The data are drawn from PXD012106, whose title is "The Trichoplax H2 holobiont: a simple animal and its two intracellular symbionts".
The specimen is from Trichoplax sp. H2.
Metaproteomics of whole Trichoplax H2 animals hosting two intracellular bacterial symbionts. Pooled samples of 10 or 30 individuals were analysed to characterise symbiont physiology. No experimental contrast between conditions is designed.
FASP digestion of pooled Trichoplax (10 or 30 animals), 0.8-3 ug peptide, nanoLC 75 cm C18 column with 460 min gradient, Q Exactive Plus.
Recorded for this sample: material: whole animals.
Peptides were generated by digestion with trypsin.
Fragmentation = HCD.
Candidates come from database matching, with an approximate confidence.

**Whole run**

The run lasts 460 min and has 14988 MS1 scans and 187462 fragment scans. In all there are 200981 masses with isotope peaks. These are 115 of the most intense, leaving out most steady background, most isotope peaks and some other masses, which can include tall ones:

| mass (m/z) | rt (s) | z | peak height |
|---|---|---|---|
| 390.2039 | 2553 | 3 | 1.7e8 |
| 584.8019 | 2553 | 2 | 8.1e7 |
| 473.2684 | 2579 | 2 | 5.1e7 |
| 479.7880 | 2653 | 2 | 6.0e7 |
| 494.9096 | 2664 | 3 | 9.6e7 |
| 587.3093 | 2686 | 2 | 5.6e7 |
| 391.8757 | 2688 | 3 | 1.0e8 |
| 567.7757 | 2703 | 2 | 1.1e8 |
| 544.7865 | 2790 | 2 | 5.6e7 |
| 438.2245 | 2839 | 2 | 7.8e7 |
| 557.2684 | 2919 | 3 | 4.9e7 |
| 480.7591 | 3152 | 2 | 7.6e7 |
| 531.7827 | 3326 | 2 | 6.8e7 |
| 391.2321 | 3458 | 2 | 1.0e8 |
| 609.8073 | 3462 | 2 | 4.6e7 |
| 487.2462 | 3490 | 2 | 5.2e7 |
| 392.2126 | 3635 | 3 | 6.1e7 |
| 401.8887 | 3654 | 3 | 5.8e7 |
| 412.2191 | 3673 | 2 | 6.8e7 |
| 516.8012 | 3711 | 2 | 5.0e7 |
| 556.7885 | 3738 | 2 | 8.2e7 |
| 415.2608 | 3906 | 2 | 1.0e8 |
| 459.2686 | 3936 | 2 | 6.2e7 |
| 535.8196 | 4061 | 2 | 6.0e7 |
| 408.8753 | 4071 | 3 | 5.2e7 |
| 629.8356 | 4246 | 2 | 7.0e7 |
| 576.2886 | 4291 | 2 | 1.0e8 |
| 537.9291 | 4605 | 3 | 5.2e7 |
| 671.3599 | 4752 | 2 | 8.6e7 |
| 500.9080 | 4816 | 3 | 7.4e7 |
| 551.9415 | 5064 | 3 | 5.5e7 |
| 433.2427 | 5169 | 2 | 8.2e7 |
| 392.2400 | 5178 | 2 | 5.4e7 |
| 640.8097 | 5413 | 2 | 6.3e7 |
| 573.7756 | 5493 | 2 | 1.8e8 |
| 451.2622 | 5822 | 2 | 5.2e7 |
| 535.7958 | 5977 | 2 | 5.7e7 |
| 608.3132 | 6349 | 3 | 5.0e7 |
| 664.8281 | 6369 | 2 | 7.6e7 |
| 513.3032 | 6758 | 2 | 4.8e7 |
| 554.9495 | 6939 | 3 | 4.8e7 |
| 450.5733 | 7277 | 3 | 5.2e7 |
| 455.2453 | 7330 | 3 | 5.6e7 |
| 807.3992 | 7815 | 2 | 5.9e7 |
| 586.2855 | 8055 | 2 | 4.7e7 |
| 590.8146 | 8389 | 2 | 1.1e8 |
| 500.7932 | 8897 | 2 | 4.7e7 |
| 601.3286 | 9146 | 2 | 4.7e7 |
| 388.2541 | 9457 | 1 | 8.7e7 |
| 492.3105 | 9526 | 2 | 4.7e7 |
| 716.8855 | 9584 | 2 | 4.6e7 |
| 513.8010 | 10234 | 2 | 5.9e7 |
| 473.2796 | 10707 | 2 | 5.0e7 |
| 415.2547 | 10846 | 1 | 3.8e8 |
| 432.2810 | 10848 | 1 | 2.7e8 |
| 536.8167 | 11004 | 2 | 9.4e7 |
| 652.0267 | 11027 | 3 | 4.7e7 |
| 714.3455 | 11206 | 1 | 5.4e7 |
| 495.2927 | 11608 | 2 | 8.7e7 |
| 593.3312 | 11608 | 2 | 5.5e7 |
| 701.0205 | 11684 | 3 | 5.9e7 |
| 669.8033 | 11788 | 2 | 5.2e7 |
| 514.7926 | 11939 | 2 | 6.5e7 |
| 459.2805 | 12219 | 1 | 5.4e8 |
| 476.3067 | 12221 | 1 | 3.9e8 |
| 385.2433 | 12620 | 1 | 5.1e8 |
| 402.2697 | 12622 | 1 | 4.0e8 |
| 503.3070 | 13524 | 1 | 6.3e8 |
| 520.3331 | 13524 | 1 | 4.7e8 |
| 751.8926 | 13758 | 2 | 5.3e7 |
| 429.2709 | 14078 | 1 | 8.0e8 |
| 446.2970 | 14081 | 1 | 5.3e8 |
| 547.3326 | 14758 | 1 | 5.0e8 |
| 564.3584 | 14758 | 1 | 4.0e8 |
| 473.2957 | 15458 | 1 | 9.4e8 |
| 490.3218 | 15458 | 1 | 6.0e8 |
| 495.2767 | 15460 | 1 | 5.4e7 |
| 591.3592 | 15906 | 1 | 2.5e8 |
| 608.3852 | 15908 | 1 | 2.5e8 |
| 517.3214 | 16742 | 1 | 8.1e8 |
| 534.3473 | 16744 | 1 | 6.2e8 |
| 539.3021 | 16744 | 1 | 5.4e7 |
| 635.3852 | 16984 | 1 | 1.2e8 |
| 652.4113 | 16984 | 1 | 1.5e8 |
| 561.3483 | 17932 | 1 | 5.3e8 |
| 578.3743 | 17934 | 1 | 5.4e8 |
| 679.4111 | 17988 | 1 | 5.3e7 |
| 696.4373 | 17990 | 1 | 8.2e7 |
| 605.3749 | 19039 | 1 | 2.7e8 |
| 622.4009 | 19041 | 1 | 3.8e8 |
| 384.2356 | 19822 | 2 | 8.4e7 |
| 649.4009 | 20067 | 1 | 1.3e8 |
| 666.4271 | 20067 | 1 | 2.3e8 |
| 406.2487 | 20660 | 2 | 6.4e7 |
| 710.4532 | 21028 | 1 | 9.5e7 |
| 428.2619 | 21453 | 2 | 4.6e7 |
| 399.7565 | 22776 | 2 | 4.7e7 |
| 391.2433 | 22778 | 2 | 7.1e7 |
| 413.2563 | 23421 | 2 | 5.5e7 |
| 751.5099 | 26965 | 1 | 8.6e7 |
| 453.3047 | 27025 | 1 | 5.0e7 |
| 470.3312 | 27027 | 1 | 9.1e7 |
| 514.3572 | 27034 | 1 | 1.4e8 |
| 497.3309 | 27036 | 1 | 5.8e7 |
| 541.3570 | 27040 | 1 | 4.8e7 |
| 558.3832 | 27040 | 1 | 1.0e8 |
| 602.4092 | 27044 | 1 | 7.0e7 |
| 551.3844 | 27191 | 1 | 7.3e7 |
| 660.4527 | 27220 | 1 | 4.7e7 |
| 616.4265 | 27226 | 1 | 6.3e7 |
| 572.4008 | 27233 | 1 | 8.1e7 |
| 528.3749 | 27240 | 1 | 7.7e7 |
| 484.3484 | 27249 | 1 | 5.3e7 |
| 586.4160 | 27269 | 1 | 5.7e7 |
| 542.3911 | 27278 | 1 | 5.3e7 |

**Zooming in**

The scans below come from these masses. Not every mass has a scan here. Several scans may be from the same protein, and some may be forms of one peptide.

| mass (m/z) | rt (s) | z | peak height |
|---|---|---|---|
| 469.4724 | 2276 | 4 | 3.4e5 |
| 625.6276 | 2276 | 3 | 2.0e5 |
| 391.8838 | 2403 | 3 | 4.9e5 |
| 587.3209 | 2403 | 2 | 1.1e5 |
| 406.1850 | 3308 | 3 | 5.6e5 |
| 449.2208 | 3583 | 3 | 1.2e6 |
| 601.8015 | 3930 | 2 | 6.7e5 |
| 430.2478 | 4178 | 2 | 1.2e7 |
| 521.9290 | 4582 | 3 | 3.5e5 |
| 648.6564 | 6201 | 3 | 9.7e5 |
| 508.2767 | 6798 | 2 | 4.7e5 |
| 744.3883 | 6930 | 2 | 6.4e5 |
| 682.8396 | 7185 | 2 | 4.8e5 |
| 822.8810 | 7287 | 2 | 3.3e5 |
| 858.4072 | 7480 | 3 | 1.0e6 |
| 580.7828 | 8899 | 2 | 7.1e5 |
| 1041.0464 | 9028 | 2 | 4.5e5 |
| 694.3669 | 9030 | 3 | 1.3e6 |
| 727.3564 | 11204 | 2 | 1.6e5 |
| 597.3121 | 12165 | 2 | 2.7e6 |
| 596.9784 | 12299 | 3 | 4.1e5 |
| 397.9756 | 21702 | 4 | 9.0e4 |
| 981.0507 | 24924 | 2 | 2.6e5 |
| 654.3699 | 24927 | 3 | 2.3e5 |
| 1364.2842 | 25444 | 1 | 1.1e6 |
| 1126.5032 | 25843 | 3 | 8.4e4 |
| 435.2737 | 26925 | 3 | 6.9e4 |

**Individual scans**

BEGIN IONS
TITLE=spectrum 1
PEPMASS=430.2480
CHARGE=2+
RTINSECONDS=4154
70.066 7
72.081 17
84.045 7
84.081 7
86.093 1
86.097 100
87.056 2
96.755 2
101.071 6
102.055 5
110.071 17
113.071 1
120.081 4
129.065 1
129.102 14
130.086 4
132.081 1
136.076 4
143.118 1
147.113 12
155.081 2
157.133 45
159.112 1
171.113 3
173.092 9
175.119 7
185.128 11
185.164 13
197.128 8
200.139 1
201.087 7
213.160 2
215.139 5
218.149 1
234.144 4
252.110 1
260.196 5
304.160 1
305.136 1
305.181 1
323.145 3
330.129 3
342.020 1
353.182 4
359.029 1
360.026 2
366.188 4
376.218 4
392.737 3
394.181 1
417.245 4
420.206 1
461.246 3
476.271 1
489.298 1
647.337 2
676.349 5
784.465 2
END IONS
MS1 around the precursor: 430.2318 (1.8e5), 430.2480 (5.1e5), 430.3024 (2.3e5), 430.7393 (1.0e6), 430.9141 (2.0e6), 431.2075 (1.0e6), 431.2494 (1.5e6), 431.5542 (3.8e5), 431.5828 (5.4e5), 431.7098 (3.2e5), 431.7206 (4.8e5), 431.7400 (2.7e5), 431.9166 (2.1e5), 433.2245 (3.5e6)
Assigned peaks: [(147.11, "y1"), (234.14, "y2"), (305.18, "y3"), (420.21, "y4"), (647.34, "y6"), (213.16, "b2"), (129.10, "y1-H2O"), (130.09, "y1-NH3"), (185.16, "a2"), (72.08, "Imm-V"), (84.08, "Imm-K-NH3"), (86.10, "Imm-L/I"), (87.06, "Imm-N")]
Proposed sequence: VINIDASK (confidence 0.70) or ELQISAAK (confidence 0.05)

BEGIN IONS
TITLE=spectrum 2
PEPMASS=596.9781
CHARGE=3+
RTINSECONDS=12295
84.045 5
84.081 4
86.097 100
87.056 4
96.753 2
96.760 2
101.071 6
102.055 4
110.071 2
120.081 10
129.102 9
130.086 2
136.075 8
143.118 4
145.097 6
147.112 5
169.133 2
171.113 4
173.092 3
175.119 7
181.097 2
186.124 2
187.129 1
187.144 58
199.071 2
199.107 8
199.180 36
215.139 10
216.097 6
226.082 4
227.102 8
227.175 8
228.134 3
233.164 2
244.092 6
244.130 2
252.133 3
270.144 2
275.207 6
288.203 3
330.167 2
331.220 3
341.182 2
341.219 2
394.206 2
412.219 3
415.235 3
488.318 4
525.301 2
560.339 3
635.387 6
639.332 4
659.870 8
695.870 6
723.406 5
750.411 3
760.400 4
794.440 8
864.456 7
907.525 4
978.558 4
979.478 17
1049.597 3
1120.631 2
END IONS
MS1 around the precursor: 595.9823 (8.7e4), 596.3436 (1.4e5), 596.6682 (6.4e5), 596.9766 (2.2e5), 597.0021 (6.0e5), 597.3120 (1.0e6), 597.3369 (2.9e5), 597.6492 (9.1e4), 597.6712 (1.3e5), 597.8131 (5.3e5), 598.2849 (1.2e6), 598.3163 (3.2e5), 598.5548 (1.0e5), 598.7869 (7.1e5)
Assigned peaks: [(175.12, "y1"), (331.22, "y2"), (415.24, "y7^2"), (639.33, "y11^2"), (695.87, "y12^2"), (760.40, "y13^2"), (173.09, "b2"), (270.14, "b3"), (252.13, "b3-H2O"), (145.10, "a2"), (84.05, "Imm-E-H2O"), (86.10, "Imm-L/I"), (87.06, "Imm-N"), (102.06, "Imm-E"), (136.08, "Imm-Y")]
Proposed sequence: TAPEIGYLDVIGNDRR (confidence 0.90)

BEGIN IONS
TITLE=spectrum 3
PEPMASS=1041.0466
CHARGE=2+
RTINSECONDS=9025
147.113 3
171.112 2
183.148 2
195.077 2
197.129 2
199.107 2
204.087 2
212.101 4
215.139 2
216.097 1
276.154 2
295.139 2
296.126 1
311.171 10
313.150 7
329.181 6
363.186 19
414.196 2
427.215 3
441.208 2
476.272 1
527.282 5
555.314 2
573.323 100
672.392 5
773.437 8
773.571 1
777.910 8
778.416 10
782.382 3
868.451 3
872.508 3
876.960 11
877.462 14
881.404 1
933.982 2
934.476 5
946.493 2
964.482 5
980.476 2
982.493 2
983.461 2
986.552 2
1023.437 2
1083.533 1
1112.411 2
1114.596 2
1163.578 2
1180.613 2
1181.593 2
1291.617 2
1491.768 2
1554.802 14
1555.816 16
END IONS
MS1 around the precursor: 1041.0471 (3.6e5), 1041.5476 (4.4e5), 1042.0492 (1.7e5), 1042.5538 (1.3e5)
Assigned peaks: [(147.11, "y1"), (276.15, "y2"), (363.19, "y3"), (476.27, "y4"), (573.32, "y5"), (672.39, "y6"), (773.44, "y7"), (872.51, "y8"), (986.55, "y9"), (1114.60, "y10"), (1554.80, "y14"), (777.91, "y14^2"), (876.96, "y16^2"), (933.98, "y17^2"), (215.14, "b2"), (329.18, "b3"), (527.28, "b5"), (555.31, "y5-H2O"), (868.45, "y16-NH3^2"), (197.13, "b2-H2O"), (311.17, "b3-H2O"), (1291.62, "b12-NH3"), (171.11, "int PT-CO"), (199.11, "int PT"), (212.10, "int NP"), (216.10, "int TN"), (295.14, "int TNP-H2O"), (313.15, "int TNP"), (414.20, "int TNPT"), (427.22, "int PISE"), (441.21, "int PSQQ"), (778.42, "y14^2 iso1"), (877.46, "y16^2 iso1"), (1555.82, "y14 iso1")]
Proposed sequence: ITNPTPSQQQNVTVPISEK (confidence 0.99)

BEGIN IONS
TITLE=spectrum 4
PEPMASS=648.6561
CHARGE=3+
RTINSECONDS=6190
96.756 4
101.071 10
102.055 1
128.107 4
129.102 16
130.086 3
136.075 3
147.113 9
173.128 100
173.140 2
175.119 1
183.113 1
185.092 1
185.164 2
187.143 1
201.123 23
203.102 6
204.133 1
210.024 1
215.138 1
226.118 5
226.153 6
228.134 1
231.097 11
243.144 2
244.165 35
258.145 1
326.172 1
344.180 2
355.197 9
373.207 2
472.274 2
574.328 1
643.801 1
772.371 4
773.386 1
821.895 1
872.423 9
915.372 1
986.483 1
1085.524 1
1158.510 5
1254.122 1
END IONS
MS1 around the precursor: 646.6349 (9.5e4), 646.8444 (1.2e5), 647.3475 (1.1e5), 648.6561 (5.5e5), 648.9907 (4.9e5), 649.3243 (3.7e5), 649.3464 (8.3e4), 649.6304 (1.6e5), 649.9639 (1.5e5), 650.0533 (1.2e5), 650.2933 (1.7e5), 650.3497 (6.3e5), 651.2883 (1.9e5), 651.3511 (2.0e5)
Assigned peaks: [(147.11, "y1"), (244.17, "y2"), (373.21, "y3"), (472.27, "y4"), (772.37, "y7"), (986.48, "y9"), (1158.51, "y11"), (821.90, "y15^2"), (872.42, "y16^2"), (201.12, "b2"), (129.10, "y1-H2O"), (130.09, "y1-NH3"), (226.15, "y2-H2O"), (355.20, "y3-H2O"), (183.11, "b2-H2O"), (173.13, "a2"), (203.10, "int TE-CO"), (228.13, "int LN"), (231.10, "int TE"), (243.14, "int NK"), (326.17, "int VEP"), (344.18, "int TEL"), (102.06, "Imm-E")]
Proposed sequence: TVTELNKGDDVDNAVEPK (confidence 0.99)

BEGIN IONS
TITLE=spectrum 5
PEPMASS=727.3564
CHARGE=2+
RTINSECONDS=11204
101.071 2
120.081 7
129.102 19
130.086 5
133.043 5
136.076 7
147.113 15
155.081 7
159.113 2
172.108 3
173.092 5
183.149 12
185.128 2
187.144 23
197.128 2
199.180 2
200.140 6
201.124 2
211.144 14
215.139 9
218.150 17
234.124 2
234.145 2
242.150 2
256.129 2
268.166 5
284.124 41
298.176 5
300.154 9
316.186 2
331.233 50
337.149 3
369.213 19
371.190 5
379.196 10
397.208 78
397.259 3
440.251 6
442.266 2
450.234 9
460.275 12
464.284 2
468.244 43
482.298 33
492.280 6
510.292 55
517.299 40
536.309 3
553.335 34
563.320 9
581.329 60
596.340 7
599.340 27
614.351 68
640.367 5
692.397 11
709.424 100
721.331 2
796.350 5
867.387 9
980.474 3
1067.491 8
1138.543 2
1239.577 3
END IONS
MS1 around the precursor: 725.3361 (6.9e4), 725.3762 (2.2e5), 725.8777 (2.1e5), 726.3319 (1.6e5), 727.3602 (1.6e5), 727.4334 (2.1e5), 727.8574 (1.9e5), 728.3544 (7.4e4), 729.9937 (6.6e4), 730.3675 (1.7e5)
Assigned peaks: [(147.11, "y1"), (234.15, "y2"), (796.35, "y7"), (867.39, "y8"), (980.47, "y9"), (1067.49, "y10"), (1138.54, "y11"), (1239.58, "y12"), (215.14, "b2"), (316.19, "b3"), (129.10, "y1-H2O"), (130.09, "y1-NH3"), (197.13, "b2-H2O"), (298.18, "b3-H2O"), (369.21, "b4-H2O"), (640.37, "b7-H2O"), (187.14, "a2"), (120.08, "Imm-F")]
Proposed sequence: TLTASLANFDADSK (confidence 0.90)

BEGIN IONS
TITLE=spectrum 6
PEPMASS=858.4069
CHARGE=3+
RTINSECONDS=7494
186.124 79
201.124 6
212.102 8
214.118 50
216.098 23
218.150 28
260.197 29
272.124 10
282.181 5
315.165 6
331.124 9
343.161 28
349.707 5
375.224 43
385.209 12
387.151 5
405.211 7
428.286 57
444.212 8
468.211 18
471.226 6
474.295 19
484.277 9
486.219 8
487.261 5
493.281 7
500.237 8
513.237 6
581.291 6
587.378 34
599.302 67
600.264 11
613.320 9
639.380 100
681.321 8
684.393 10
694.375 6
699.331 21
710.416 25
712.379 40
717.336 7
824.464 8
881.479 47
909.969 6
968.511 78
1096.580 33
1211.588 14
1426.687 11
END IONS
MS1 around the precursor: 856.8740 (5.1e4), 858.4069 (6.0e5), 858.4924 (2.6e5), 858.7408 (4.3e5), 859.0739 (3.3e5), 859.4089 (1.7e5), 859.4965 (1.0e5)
Assigned peaks: [(218.15, "y2"), (428.29, "y4"), (639.38, "y6"), (710.42, "y7"), (824.46, "y8"), (881.48, "y9"), (968.51, "y10"), (1096.58, "y12"), (1211.59, "y13"), (1426.69, "y15"), (214.12, "b2"), (343.16, "b3"), (444.21, "b4"), (717.34, "b7"), (201.12, "y2-NH3"), (513.24, "b5-H2O"), (600.26, "b6-H2O"), (699.33, "b7-H2O"), (186.12, "a2"), (315.17, "a3"), (212.10, "int PN"), (216.10, "int SQ"), (282.18, "int PLA"), (331.12, "int SQD")]
Proposed sequence: NVETSSVSQSQSQDGASGNAPNPLAK (confidence 0.99)

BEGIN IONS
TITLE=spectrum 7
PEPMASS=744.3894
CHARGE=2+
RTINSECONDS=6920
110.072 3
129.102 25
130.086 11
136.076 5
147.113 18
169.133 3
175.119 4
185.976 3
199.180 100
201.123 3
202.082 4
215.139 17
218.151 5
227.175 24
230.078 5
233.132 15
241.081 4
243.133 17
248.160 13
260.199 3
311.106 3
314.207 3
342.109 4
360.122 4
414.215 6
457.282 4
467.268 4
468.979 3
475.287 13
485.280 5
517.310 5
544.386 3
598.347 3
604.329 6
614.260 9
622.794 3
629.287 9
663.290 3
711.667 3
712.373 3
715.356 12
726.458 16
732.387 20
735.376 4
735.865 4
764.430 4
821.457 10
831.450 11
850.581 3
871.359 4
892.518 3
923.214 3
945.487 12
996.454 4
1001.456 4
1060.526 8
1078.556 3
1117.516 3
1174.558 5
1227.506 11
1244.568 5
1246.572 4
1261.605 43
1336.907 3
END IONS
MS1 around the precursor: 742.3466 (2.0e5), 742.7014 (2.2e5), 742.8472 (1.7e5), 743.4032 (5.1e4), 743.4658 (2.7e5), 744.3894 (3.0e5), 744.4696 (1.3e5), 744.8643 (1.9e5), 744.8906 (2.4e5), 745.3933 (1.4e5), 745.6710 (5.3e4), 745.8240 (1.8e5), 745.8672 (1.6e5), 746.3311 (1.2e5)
Assigned peaks: [(147.11, "y1"), (248.16, "y2"), (475.29, "y4"), (604.33, "y5"), (732.39, "y6"), (831.45, "y7"), (1060.53, "y9"), (1174.56, "y10"), (1261.61, "y11"), (227.18, "b2"), (314.21, "b3"), (129.10, "y1-H2O"), (130.09, "y1-NH3"), (715.36, "y6-NH3"), (1244.57, "y11-NH3"), (622.79, "y11-NH3^2"), (996.45, "b9-NH3"), (199.18, "a2"), (735.38, "precursor-H2O^2"), (201.12, "int IS"), (202.08, "int SN"), (215.14, "int LT"), (230.08, "int ND")]
Proposed sequence: LISNDNVQENLTK (confidence 0.99)

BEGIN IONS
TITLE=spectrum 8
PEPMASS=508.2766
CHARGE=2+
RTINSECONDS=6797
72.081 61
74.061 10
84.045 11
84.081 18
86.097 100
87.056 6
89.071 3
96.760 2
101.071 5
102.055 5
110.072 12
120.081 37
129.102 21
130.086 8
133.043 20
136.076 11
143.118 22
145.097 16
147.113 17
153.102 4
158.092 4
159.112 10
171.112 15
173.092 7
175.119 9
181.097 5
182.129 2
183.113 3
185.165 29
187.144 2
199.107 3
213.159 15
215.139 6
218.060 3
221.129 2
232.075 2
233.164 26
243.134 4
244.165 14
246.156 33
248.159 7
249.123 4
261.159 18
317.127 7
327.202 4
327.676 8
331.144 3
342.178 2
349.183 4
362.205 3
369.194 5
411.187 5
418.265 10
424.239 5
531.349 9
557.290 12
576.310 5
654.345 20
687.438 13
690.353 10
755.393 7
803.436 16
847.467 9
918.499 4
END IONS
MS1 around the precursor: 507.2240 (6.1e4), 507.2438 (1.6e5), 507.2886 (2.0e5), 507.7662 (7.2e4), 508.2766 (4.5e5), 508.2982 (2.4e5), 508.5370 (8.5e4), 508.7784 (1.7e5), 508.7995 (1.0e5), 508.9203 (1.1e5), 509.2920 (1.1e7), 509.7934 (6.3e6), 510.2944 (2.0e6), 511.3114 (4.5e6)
Assigned peaks: [(147.11, "y1"), (244.17, "y2"), (557.29, "y5"), (654.35, "y6"), (327.68, "y6^2"), (755.39, "y7"), (261.16, "b2"), (362.21, "b3"), (129.10, "y1-H2O"), (130.09, "y1-NH3"), (369.19, "y7-H2O^2"), (233.16, "a2"), (411.19, "int PPSE"), (74.06, "Imm-T"), (84.05, "Imm-E-H2O"), (84.08, "Imm-K-NH3"), (86.10, "Imm-L/I"), (102.06, "Imm-E"), (120.08, "Imm-F")]
Proposed sequence: LFTPPSEPK (confidence 0.98)

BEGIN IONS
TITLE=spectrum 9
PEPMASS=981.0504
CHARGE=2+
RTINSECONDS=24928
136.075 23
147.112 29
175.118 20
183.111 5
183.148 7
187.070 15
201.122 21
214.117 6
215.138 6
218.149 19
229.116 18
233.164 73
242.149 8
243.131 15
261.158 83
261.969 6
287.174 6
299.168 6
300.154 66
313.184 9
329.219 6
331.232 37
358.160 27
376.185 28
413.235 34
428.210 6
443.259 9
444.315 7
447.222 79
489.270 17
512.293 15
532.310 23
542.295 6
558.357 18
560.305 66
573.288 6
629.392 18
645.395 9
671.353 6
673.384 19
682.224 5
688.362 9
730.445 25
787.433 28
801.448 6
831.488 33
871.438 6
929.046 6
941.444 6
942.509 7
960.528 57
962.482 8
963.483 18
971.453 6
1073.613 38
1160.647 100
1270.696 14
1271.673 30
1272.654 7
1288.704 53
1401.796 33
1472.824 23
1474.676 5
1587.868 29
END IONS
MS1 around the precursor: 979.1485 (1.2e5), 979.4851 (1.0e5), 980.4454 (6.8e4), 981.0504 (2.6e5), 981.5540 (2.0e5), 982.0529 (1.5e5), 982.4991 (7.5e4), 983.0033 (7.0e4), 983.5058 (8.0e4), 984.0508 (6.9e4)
Assigned peaks: [(147.11, "y1"), (218.15, "y2"), (331.23, "y3"), (444.32, "y4"), (558.36, "y5"), (629.39, "y6"), (730.45, "y7"), (831.49, "y8"), (960.53, "y9"), (1073.61, "y10"), (1160.65, "y11"), (1288.70, "y12"), (1401.80, "y13"), (1472.82, "y14"), (261.16, "b2"), (489.27, "b4"), (560.31, "b5"), (673.38, "b6"), (801.45, "b7"), (201.12, "y2-NH3"), (942.51, "y9-H2O"), (1270.70, "y12-H2O"), (1271.67, "y12-NH3"), (542.30, "b5-H2O"), (233.16, "a2"), (532.31, "a5"), (645.40, "a6"), (187.07, "int DA"), (215.14, "int IE-CO"), (229.12, "int ID"), (242.15, "int LQ"), (243.13, "int IE"), (299.17, "int ANI"), (300.15, "int IDA"), (313.18, "int ALQ"), (376.19, "int FID"), (413.24, "int IDAL"), (428.21, "int DALQ"), (447.22, "int FIDA")]
Proposed sequence: IFIDALQSIETTANILAK (confidence 0.99)

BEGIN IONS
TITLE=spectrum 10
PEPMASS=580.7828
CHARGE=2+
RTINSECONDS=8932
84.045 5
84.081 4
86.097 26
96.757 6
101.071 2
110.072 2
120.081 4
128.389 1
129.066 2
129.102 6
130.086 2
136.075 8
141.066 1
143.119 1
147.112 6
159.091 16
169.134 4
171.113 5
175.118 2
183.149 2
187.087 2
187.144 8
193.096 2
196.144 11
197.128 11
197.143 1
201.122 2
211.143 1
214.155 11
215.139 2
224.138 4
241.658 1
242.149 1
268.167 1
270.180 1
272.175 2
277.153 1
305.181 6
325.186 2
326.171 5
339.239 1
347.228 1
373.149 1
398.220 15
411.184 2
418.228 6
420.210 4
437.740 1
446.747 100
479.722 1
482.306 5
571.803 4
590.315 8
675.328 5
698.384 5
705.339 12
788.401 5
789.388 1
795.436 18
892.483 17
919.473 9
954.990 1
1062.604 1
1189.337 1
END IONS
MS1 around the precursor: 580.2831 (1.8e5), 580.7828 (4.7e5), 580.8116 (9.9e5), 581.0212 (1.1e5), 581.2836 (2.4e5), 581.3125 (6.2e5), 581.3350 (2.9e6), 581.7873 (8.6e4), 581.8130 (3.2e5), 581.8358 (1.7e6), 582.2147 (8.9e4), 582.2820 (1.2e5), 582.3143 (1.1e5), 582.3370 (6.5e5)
Assigned peaks: [(147.11, "y1"), (418.23, "y4"), (675.33, "y7"), (373.15, "b3"), (129.10, "y1-H2O"), (130.09, "y1-NH3"), (84.08, "Imm-K-NH3"), (86.10, "Imm-L/I"), (159.09, "Imm-W")]
Proposed sequence: DAWLDAAPSSK (confidence 0.90)
Probable second peptide in the scan: IGVPPSEPLPR [z=2] - b2 171.11, y1 175.12, b3 270.18, y4 482.31, y6 698.38, y7 795.44, y8 892.48

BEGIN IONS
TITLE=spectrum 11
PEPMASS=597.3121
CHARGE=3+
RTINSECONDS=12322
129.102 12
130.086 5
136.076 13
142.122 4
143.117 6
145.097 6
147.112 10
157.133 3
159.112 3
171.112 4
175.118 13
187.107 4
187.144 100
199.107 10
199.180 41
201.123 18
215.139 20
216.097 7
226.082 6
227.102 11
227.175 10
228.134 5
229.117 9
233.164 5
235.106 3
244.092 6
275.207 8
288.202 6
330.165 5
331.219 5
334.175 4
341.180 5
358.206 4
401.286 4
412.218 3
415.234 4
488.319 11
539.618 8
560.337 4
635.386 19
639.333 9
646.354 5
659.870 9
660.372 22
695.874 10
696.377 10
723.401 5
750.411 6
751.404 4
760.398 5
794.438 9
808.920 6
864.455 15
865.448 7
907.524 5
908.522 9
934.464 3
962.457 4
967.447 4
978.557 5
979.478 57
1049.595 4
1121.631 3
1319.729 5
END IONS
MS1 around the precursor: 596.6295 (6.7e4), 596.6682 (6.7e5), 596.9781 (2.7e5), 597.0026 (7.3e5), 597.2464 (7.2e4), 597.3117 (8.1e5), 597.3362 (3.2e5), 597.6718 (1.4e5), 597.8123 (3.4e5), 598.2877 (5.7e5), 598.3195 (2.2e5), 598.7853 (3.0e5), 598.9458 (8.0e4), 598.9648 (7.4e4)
Assigned peaks: [(175.12, "y1"), (331.22, "y2"), (415.23, "y7^2"), (639.33, "y11^2"), (695.87, "y12^2"), (760.40, "y13^2"), (808.92, "y14^2"), (539.62, "y14^3"), (145.10, "a2"), (136.08, "Imm-Y"), (696.38, "y12^2 iso1")]
Proposed sequence: TAPEIGYLDVIGNDRR picked at isotope +1 (confidence 0.90)

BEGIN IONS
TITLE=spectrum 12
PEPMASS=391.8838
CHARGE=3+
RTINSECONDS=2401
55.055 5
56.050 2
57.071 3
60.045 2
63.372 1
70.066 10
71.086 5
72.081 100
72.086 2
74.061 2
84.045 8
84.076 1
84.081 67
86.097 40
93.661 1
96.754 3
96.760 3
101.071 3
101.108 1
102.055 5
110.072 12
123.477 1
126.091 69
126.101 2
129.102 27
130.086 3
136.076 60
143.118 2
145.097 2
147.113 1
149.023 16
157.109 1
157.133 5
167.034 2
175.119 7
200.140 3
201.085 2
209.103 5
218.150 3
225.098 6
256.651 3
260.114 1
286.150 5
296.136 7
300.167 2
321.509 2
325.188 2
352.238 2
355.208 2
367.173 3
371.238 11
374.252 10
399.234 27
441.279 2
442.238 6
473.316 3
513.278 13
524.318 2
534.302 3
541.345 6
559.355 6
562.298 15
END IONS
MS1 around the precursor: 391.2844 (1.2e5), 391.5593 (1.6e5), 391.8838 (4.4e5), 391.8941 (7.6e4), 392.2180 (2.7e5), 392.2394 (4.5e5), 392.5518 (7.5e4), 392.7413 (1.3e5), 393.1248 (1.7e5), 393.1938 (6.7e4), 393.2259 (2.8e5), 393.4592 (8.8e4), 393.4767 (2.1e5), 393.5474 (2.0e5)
Assigned peaks: [(147.11, "y1"), (74.06, "y1^2"), (218.15, "y2"), (355.21, "y3"), (442.24, "y4"), (513.28, "y5"), (286.15, "b2"), (399.23, "b3"), (562.30, "b4"), (129.10, "y1-H2O"), (130.09, "y1-NH3"), (200.14, "y2-H2O"), (371.24, "a3"), (534.30, "a4"), (209.10, "int HA"), (225.10, "int SH"), (296.14, "int ASH"), (367.17, "int ASHA"), (60.05, "Imm-S"), (72.08, "Imm-V"), (84.05, "Imm-E-H2O"), (84.08, "Imm-K-NH3"), (86.10, "Imm-L/I"), (101.11, "Imm-K"), (102.06, "Imm-E"), (110.07, "Imm-H"), (136.08, "Imm-Y")]
Proposed sequence: REIYVASHAK (confidence 0.99)

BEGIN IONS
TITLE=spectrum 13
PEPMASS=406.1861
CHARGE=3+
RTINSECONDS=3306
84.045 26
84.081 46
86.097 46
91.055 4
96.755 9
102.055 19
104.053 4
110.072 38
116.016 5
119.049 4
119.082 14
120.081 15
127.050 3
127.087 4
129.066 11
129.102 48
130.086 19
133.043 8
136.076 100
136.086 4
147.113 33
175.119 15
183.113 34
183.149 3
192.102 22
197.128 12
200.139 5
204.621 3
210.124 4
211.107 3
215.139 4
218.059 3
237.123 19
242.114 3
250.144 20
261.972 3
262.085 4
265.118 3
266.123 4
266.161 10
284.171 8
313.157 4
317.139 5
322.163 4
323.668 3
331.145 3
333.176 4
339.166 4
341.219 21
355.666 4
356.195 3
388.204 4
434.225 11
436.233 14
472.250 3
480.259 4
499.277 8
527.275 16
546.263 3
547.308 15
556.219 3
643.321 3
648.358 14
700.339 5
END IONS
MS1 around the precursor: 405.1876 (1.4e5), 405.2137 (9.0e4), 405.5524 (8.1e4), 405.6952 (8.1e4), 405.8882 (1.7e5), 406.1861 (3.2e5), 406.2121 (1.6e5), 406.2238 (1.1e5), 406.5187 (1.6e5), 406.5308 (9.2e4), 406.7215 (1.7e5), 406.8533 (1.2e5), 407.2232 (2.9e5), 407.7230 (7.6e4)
Assigned peaks: [(147.11, "y1"), (284.17, "y2"), (546.26, "y4"), (643.32, "y5"), (322.16, "y5^2"), (700.34, "y6"), (129.10, "y1-H2O"), (130.09, "y1-NH3"), (266.16, "y2-H2O"), (313.16, "y5-H2O^2"), (210.12, "b2-H2O"), (211.11, "b2-NH3"), (339.17, "b3-H2O"), (556.22, "b5-H2O"), (200.14, "a2"), (84.05, "Imm-E-H2O"), (84.08, "Imm-K-NH3"), (102.06, "Imm-E"), (110.07, "Imm-H"), (120.08, "Imm-F"), (133.04, "Imm-C(cam)")]
Proposed sequence: QVEC(cam)GPFDHK (confidence 0.99)

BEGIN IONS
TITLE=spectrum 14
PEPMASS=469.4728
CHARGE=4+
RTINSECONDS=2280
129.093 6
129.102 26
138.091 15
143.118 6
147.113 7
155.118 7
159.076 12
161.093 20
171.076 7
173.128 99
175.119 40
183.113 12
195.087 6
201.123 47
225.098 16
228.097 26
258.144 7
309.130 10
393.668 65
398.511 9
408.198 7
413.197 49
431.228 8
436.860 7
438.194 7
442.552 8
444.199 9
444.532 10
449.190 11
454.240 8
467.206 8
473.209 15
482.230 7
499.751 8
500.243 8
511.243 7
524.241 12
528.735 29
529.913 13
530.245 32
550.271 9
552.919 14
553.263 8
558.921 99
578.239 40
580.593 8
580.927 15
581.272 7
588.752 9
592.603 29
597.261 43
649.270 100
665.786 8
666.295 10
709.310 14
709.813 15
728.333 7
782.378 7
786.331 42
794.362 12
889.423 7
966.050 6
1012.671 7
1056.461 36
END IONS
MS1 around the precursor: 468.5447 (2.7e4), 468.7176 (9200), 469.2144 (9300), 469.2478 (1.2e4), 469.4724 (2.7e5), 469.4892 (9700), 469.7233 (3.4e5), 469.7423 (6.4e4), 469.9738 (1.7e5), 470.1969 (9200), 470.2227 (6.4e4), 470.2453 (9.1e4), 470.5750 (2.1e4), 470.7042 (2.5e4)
Assigned peaks: [(175.12, "y1"), (449.19, "y3"), (225.10, "y3^2"), (578.24, "y4"), (649.27, "y5"), (786.33, "y6"), (393.67, "y6^2"), (1056.46, "y9"), (528.74, "y9^2"), (597.26, "y10^2"), (398.51, "y10^3"), (665.79, "y11^2"), (444.20, "y11^3"), (709.31, "y12^2"), (473.21, "y12^3"), (794.36, "y14^2"), (529.91, "y14^3"), (558.92, "y15^3"), (592.60, "y16^3"), (201.12, "b2"), (588.75, "y10-NH3^2"), (183.11, "b2-H2O"), (173.13, "a2"), (195.09, "int HG"), (258.14, "int SGL"), (309.13, "int HGN"), (408.20, "int HGNV"), (444.53, "y11^3 iso1"), (709.81, "y12^2 iso1")]
Proposed sequence: VTSGLSHHGNVHAENC(cam)R (confidence 0.99)

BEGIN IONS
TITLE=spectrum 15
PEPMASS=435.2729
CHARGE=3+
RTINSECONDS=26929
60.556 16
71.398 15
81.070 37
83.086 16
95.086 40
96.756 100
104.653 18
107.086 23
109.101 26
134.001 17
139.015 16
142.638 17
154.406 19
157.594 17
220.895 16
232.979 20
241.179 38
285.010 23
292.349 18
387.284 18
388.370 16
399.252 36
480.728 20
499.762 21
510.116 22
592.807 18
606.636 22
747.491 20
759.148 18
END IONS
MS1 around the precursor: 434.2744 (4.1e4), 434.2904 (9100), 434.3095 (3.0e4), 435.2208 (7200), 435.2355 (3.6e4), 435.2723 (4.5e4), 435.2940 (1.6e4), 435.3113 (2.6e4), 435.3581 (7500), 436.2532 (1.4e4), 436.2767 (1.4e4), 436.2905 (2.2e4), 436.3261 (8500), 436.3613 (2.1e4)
Assigned peaks: none made
Proposed sequence: no confident match

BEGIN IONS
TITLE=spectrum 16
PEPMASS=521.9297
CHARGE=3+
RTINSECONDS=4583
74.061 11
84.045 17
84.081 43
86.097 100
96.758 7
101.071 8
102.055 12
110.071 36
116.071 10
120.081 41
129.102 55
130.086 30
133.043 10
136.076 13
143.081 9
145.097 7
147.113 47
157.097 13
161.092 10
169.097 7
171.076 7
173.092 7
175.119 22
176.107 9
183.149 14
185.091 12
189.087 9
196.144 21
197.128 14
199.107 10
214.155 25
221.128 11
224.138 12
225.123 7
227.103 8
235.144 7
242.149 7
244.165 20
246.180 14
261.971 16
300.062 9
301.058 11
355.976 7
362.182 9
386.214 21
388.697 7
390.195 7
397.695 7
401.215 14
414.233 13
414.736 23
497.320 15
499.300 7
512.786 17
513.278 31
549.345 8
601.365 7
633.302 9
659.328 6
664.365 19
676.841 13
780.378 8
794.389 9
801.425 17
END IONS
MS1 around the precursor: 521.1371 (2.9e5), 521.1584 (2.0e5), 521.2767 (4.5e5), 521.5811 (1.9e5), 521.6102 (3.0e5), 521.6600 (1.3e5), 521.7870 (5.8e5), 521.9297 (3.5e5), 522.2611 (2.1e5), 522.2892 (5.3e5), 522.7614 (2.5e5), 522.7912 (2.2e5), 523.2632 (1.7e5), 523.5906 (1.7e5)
Assigned peaks: [(175.12, "y1"), (386.21, "y3"), (499.30, "y4"), (659.33, "y5"), (185.09, "b2"), (157.10, "a2"), (74.06, "Imm-T"), (84.05, "Imm-Q-NH3"), (86.10, "Imm-L/I"), (101.07, "Imm-Q"), (110.07, "Imm-H"), (133.04, "Imm-C(cam)")]
Proposed sequence: SPSPHQGLTC(cam)LPNR (confidence 0.55)

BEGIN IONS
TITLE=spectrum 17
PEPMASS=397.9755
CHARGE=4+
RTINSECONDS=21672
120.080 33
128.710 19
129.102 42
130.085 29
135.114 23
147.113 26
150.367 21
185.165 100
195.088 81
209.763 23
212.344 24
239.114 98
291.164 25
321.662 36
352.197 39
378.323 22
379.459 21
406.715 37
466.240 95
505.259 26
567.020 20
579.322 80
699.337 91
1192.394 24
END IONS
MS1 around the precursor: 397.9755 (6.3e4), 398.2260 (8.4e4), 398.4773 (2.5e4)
Assigned peaks: none made
Proposed sequence: none found

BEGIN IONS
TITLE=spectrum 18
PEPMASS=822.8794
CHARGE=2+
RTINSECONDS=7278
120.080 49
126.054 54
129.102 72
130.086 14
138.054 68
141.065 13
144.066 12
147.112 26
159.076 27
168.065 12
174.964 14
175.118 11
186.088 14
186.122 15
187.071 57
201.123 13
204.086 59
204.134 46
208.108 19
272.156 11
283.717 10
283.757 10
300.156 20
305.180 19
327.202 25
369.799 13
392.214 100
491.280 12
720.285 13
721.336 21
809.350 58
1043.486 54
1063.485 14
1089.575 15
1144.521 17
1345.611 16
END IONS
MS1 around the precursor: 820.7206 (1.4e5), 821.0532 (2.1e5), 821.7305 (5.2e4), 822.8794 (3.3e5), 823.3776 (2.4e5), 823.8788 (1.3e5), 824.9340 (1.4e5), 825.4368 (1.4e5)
Assigned peaks: none made
Proposed sequence: no reliable match

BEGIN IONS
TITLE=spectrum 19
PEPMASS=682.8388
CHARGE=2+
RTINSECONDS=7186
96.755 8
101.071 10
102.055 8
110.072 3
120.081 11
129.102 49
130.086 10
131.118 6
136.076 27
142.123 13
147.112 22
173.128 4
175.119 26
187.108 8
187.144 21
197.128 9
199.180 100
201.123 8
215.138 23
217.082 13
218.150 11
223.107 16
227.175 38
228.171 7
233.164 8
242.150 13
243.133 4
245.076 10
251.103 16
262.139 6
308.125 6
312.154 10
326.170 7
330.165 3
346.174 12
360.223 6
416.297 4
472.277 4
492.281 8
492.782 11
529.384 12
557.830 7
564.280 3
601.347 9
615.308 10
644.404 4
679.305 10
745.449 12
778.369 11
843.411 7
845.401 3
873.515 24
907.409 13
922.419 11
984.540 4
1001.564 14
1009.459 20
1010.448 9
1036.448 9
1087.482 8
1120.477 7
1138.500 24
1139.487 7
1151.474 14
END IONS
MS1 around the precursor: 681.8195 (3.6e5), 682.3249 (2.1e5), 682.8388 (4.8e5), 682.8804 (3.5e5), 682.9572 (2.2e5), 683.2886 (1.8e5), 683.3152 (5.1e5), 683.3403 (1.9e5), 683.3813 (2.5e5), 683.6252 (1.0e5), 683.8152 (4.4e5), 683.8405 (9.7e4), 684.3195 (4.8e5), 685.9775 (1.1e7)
Assigned peaks: [(147.11, "y1"), (360.22, "y3"), (922.42, "y8"), (1009.46, "y9"), (1138.50, "y10"), (227.18, "b2"), (129.10, "y1-H2O"), (130.09, "y1-NH3"), (228.17, "y2-H2O"), (199.18, "a2"), (312.15, "int IES-H2O"), (330.17, "int IES"), (102.06, "Imm-E"), (120.08, "Imm-F")]
Proposed sequence: IIESGDENFNVK (confidence 0.99)

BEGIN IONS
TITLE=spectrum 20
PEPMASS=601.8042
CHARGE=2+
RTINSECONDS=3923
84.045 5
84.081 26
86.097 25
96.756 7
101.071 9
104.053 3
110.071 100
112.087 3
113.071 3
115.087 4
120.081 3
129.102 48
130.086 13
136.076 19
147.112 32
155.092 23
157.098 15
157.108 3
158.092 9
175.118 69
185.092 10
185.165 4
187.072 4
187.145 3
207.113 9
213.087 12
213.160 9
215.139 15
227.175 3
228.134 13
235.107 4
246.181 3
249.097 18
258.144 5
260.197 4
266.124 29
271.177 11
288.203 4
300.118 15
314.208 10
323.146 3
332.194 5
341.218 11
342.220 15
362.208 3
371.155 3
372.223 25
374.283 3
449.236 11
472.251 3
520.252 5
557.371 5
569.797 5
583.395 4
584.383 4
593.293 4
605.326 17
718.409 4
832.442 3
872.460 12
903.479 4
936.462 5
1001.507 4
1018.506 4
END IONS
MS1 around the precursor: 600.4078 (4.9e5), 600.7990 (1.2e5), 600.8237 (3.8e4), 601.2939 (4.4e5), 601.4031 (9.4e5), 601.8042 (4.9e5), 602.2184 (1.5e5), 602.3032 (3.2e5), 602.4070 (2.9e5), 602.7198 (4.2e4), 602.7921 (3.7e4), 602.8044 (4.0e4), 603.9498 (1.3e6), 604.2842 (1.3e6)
Assigned peaks: [(147.11, "y1"), (362.21, "y3"), (449.24, "y4"), (605.33, "y6"), (718.41, "y7"), (832.44, "y8"), (903.48, "y9"), (1018.51, "y10"), (185.09, "b2"), (300.12, "b3"), (371.16, "b4"), (129.10, "y1-H2O"), (130.09, "y1-NH3"), (1001.51, "y10-NH3"), (157.10, "a2"), (593.29, "precursor-NH3^2"), (84.08, "Imm-K-NH3"), (86.10, "Imm-L/I")]
Proposed sequence: SPDANLGVSNTK (confidence 0.99)

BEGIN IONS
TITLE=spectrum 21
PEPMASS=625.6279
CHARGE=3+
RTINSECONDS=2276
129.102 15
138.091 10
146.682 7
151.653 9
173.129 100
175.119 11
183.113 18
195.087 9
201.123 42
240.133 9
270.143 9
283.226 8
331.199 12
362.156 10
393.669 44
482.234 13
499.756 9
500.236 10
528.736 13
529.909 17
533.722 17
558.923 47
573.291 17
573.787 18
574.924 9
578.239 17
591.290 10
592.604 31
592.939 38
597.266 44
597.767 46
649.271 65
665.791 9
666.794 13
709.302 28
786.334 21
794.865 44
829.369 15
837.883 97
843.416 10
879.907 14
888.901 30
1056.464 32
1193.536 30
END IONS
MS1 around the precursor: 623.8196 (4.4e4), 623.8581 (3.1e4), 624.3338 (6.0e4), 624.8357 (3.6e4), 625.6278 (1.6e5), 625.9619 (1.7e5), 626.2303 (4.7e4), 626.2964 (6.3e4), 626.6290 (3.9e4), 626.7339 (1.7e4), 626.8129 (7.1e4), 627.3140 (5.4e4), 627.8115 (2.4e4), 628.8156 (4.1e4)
The same neutral mass as scan 14, at another charge and at about the same time. The peaks in common include that scan's y9, y9^2, y10^2, y11^2, y12^2, y14^3, y15^3 and y16^3.
Assigned peaks: [(175.12, "y1"), (578.24, "y4"), (649.27, "y5"), (786.33, "y6"), (393.67, "y6^2"), (1056.46, "y9"), (528.74, "y9^2"), (1193.54, "y10"), (597.27, "y10^2"), (665.79, "y11^2"), (709.30, "y12^2"), (529.91, "y14^3"), (837.88, "y15^2"), (558.92, "y15^3"), (592.60, "y16^3"), (201.12, "b2"), (829.37, "y15-NH3^2"), (183.11, "b2-H2O"), (270.14, "b3-H2O"), (173.13, "a2"), (195.09, "int HG"), (362.16, "int SHH"), (592.94, "y16^3 iso1"), (597.77, "y10^2 iso1")]
Proposed sequence: VTSGLSHHGNVHAENC(cam)R (confidence 0.99)

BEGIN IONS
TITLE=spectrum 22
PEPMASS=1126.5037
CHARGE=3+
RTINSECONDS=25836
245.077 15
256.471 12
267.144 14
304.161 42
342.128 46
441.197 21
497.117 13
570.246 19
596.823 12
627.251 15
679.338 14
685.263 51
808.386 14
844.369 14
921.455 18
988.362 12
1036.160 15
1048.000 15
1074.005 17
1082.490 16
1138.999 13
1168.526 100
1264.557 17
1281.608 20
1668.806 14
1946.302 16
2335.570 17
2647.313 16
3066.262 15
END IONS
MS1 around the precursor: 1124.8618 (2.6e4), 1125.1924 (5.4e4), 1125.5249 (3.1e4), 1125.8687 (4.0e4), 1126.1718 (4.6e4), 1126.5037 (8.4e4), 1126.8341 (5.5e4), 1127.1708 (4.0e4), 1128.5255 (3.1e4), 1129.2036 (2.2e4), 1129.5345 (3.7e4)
Assigned peaks: [(304.16, "y2"), (679.34, "y5"), (808.39, "y6"), (921.46, "y7"), (1168.53, "y9"), (1281.61, "y10"), (1264.56, "b10"), (627.25, "b5-NH3"), (245.08, "int DE"), (342.13, "int PDE"), (441.20, "int PDEV"), (685.26, "int PDEVED")]
Proposed sequence: QIC(cam)NQSLEQYPDEVEDFISC(cam)LEEFVER picked at isotope +1 (confidence 0.90)

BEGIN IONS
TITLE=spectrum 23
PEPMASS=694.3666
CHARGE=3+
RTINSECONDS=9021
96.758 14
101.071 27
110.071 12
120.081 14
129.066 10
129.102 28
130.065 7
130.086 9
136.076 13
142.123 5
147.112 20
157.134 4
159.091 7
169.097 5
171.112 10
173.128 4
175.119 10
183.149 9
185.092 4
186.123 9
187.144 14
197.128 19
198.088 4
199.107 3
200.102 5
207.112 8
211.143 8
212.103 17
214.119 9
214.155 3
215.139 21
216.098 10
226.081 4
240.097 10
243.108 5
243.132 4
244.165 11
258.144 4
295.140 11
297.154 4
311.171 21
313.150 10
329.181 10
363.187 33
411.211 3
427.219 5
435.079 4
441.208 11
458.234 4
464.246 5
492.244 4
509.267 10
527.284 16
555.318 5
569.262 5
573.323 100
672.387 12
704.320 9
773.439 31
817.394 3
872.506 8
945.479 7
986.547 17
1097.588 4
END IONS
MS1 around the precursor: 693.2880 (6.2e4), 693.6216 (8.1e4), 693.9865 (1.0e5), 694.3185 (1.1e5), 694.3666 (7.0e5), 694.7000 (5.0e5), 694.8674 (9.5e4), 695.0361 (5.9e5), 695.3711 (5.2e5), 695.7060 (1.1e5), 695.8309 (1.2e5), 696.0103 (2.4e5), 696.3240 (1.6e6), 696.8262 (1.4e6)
The same neutral mass as scan 3, at another charge and at about the same time. The peaks in common include that scan's b5, y1, y3, y5, y6, y7, y8 and y9.
Assigned peaks: [(147.11, "y1"), (363.19, "y3"), (573.32, "y5"), (672.39, "y6"), (773.44, "y7"), (872.51, "y8"), (986.55, "y9"), (215.14, "b2"), (329.18, "b3"), (527.28, "b5"), (129.10, "y1-H2O"), (130.09, "y1-NH3"), (258.14, "y2-H2O"), (555.32, "y5-H2O"), (1097.59, "y10-NH3"), (197.13, "b2-H2O"), (311.17, "b3-H2O"), (509.27, "b5-H2O"), (187.14, "a2"), (171.11, "int PT-CO"), (183.15, "int PI-CO"), (185.09, "int PS"), (186.12, "int NV-CO"), (198.09, "int TN-H2O"), (199.11, "int PT"), (211.14, "int PI"), (212.10, "int NP"), (214.12, "int NV"), (216.10, "int TN"), (243.11, "int QN"), (295.14, "int TNP-H2O"), (313.15, "int TNP"), (427.22, "int PISE"), (441.21, "int PSQQ"), (569.26, "int PSQQQ"), (101.07, "Imm-Q")]
Proposed sequence: ITNPTPSQQQNVTVPISEK (confidence 0.99)

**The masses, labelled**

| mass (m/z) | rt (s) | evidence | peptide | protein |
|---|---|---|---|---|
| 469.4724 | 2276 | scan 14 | VTSGLSHHGNVHAENC(cam)R | BAI1-associated protein 3 (B3S8D8) |
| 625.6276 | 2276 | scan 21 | VTSGLSHHGNVHAENC(cam)R | BAI1-associated protein 3 (B3S8D8) |
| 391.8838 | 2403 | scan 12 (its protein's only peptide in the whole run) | REIYVASHAK | Uncharacterized protein (B3SBV9) (rests on one peptide) |
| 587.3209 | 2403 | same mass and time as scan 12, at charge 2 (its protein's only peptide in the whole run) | REIYVASHAK | Uncharacterized protein (B3SBV9) (rests on one peptide) |
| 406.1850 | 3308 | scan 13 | QVEC(cam)GPFDHK | ACB domain-containing protein (B3S0E6) |
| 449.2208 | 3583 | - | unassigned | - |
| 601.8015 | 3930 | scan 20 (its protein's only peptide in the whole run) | SPDANLGVSNTK | ATP-dependent (S)-NAD(P)H-hydrate dehydratase (B3RYL7) (rests on one peptide) |
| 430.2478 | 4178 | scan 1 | VINIDASK (uncertain) | Organic solute carrier partner 1 (B3RWJ0), if the peptide is right |
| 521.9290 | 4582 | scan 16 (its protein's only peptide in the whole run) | SPSPHQGLTC(cam)LPNR (uncertain) | Coronin (B3S7R1), if the peptide is right (rests on one peptide) |
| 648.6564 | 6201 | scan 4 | TVTELNKGDDVDNAVEPK | ACB domain-containing protein (B3S0E6) |
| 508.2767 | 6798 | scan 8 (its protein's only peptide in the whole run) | LFTPPSEPK | KRR1 small subunit processome component (B3RLB7) (rests on one peptide) |
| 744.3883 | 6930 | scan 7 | LISNDNVQENLTK | Uncharacterized protein (B3S8G2) |
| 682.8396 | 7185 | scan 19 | IIESGDENFNVK | BAI1-associated protein 3 (B3S8D8) |
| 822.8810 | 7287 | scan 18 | unassigned | - |
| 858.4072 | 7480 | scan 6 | NVETSSVSQSQSQDGASGNAPNPLAK | Organic solute carrier partner 1 (B3RWJ0) |
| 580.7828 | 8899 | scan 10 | DAWLDAAPSSK | Death domain-containing protein (B3S2K6) |
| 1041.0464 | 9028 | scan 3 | ITNPTPSQQQNVTVPISEK | ACB domain-containing protein (B3S0E6) |
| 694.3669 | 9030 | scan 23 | ITNPTPSQQQNVTVPISEK | ACB domain-containing protein (B3S0E6) |
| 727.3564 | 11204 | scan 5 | TLTASLANFDADSK | Uncharacterized protein (B3S8G2) |
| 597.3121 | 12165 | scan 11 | TAPEIGYLDVIGNDRR picked at isotope +1 | ACB domain-containing protein (B3S0E6) |
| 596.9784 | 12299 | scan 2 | TAPEIGYLDVIGNDRR | ACB domain-containing protein (B3S0E6) |
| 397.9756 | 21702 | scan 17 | unassigned | - |
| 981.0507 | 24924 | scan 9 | IFIDALQSIETTANILAK | Death domain-containing protein (B3S2K6) |
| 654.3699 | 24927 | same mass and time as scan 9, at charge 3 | IFIDALQSIETTANILAK | Death domain-containing protein (B3S2K6) |
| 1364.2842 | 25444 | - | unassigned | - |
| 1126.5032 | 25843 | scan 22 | QIC(cam)NQSLEQYPDEVEDFISC(cam)LEEFVER picked at isotope +1 | BAI1-associated protein 3 (B3S8D8) |
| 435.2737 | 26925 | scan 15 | unassigned | - |

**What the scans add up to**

- Scans 2, 3, 4, 11, 13 and 23: 4 peptides of ACB domain-containing protein (TRIADDRAFT_57022, B3S0E6, Trichoplax adhaerens). These scans cover residues 77-102 and 264-300 of its 471 residues.
- Scans 5 and 7: 2 peptides of Uncharacterized protein (TRIADDRAFT_60529, B3S8G2, Trichoplax adhaerens). These scans cover residues 88-101 and 176-188 of its 322 residues.
- Scans 9 and 10: 2 peptides of Death domain-containing protein (TRIADDRAFT_58059, B3S2K6, Trichoplax adhaerens). These scans cover residues 71-88 and 174-184 of its 209 residues.
- Scans 14, 19, 21 and 22: 3 peptides of BAI1-associated protein 3 (TRIADDRAFT_60504, B3S8D8, Trichoplax adhaerens). These scans cover residues 379-405, 728-744 and 750-761 of its 1097 residues.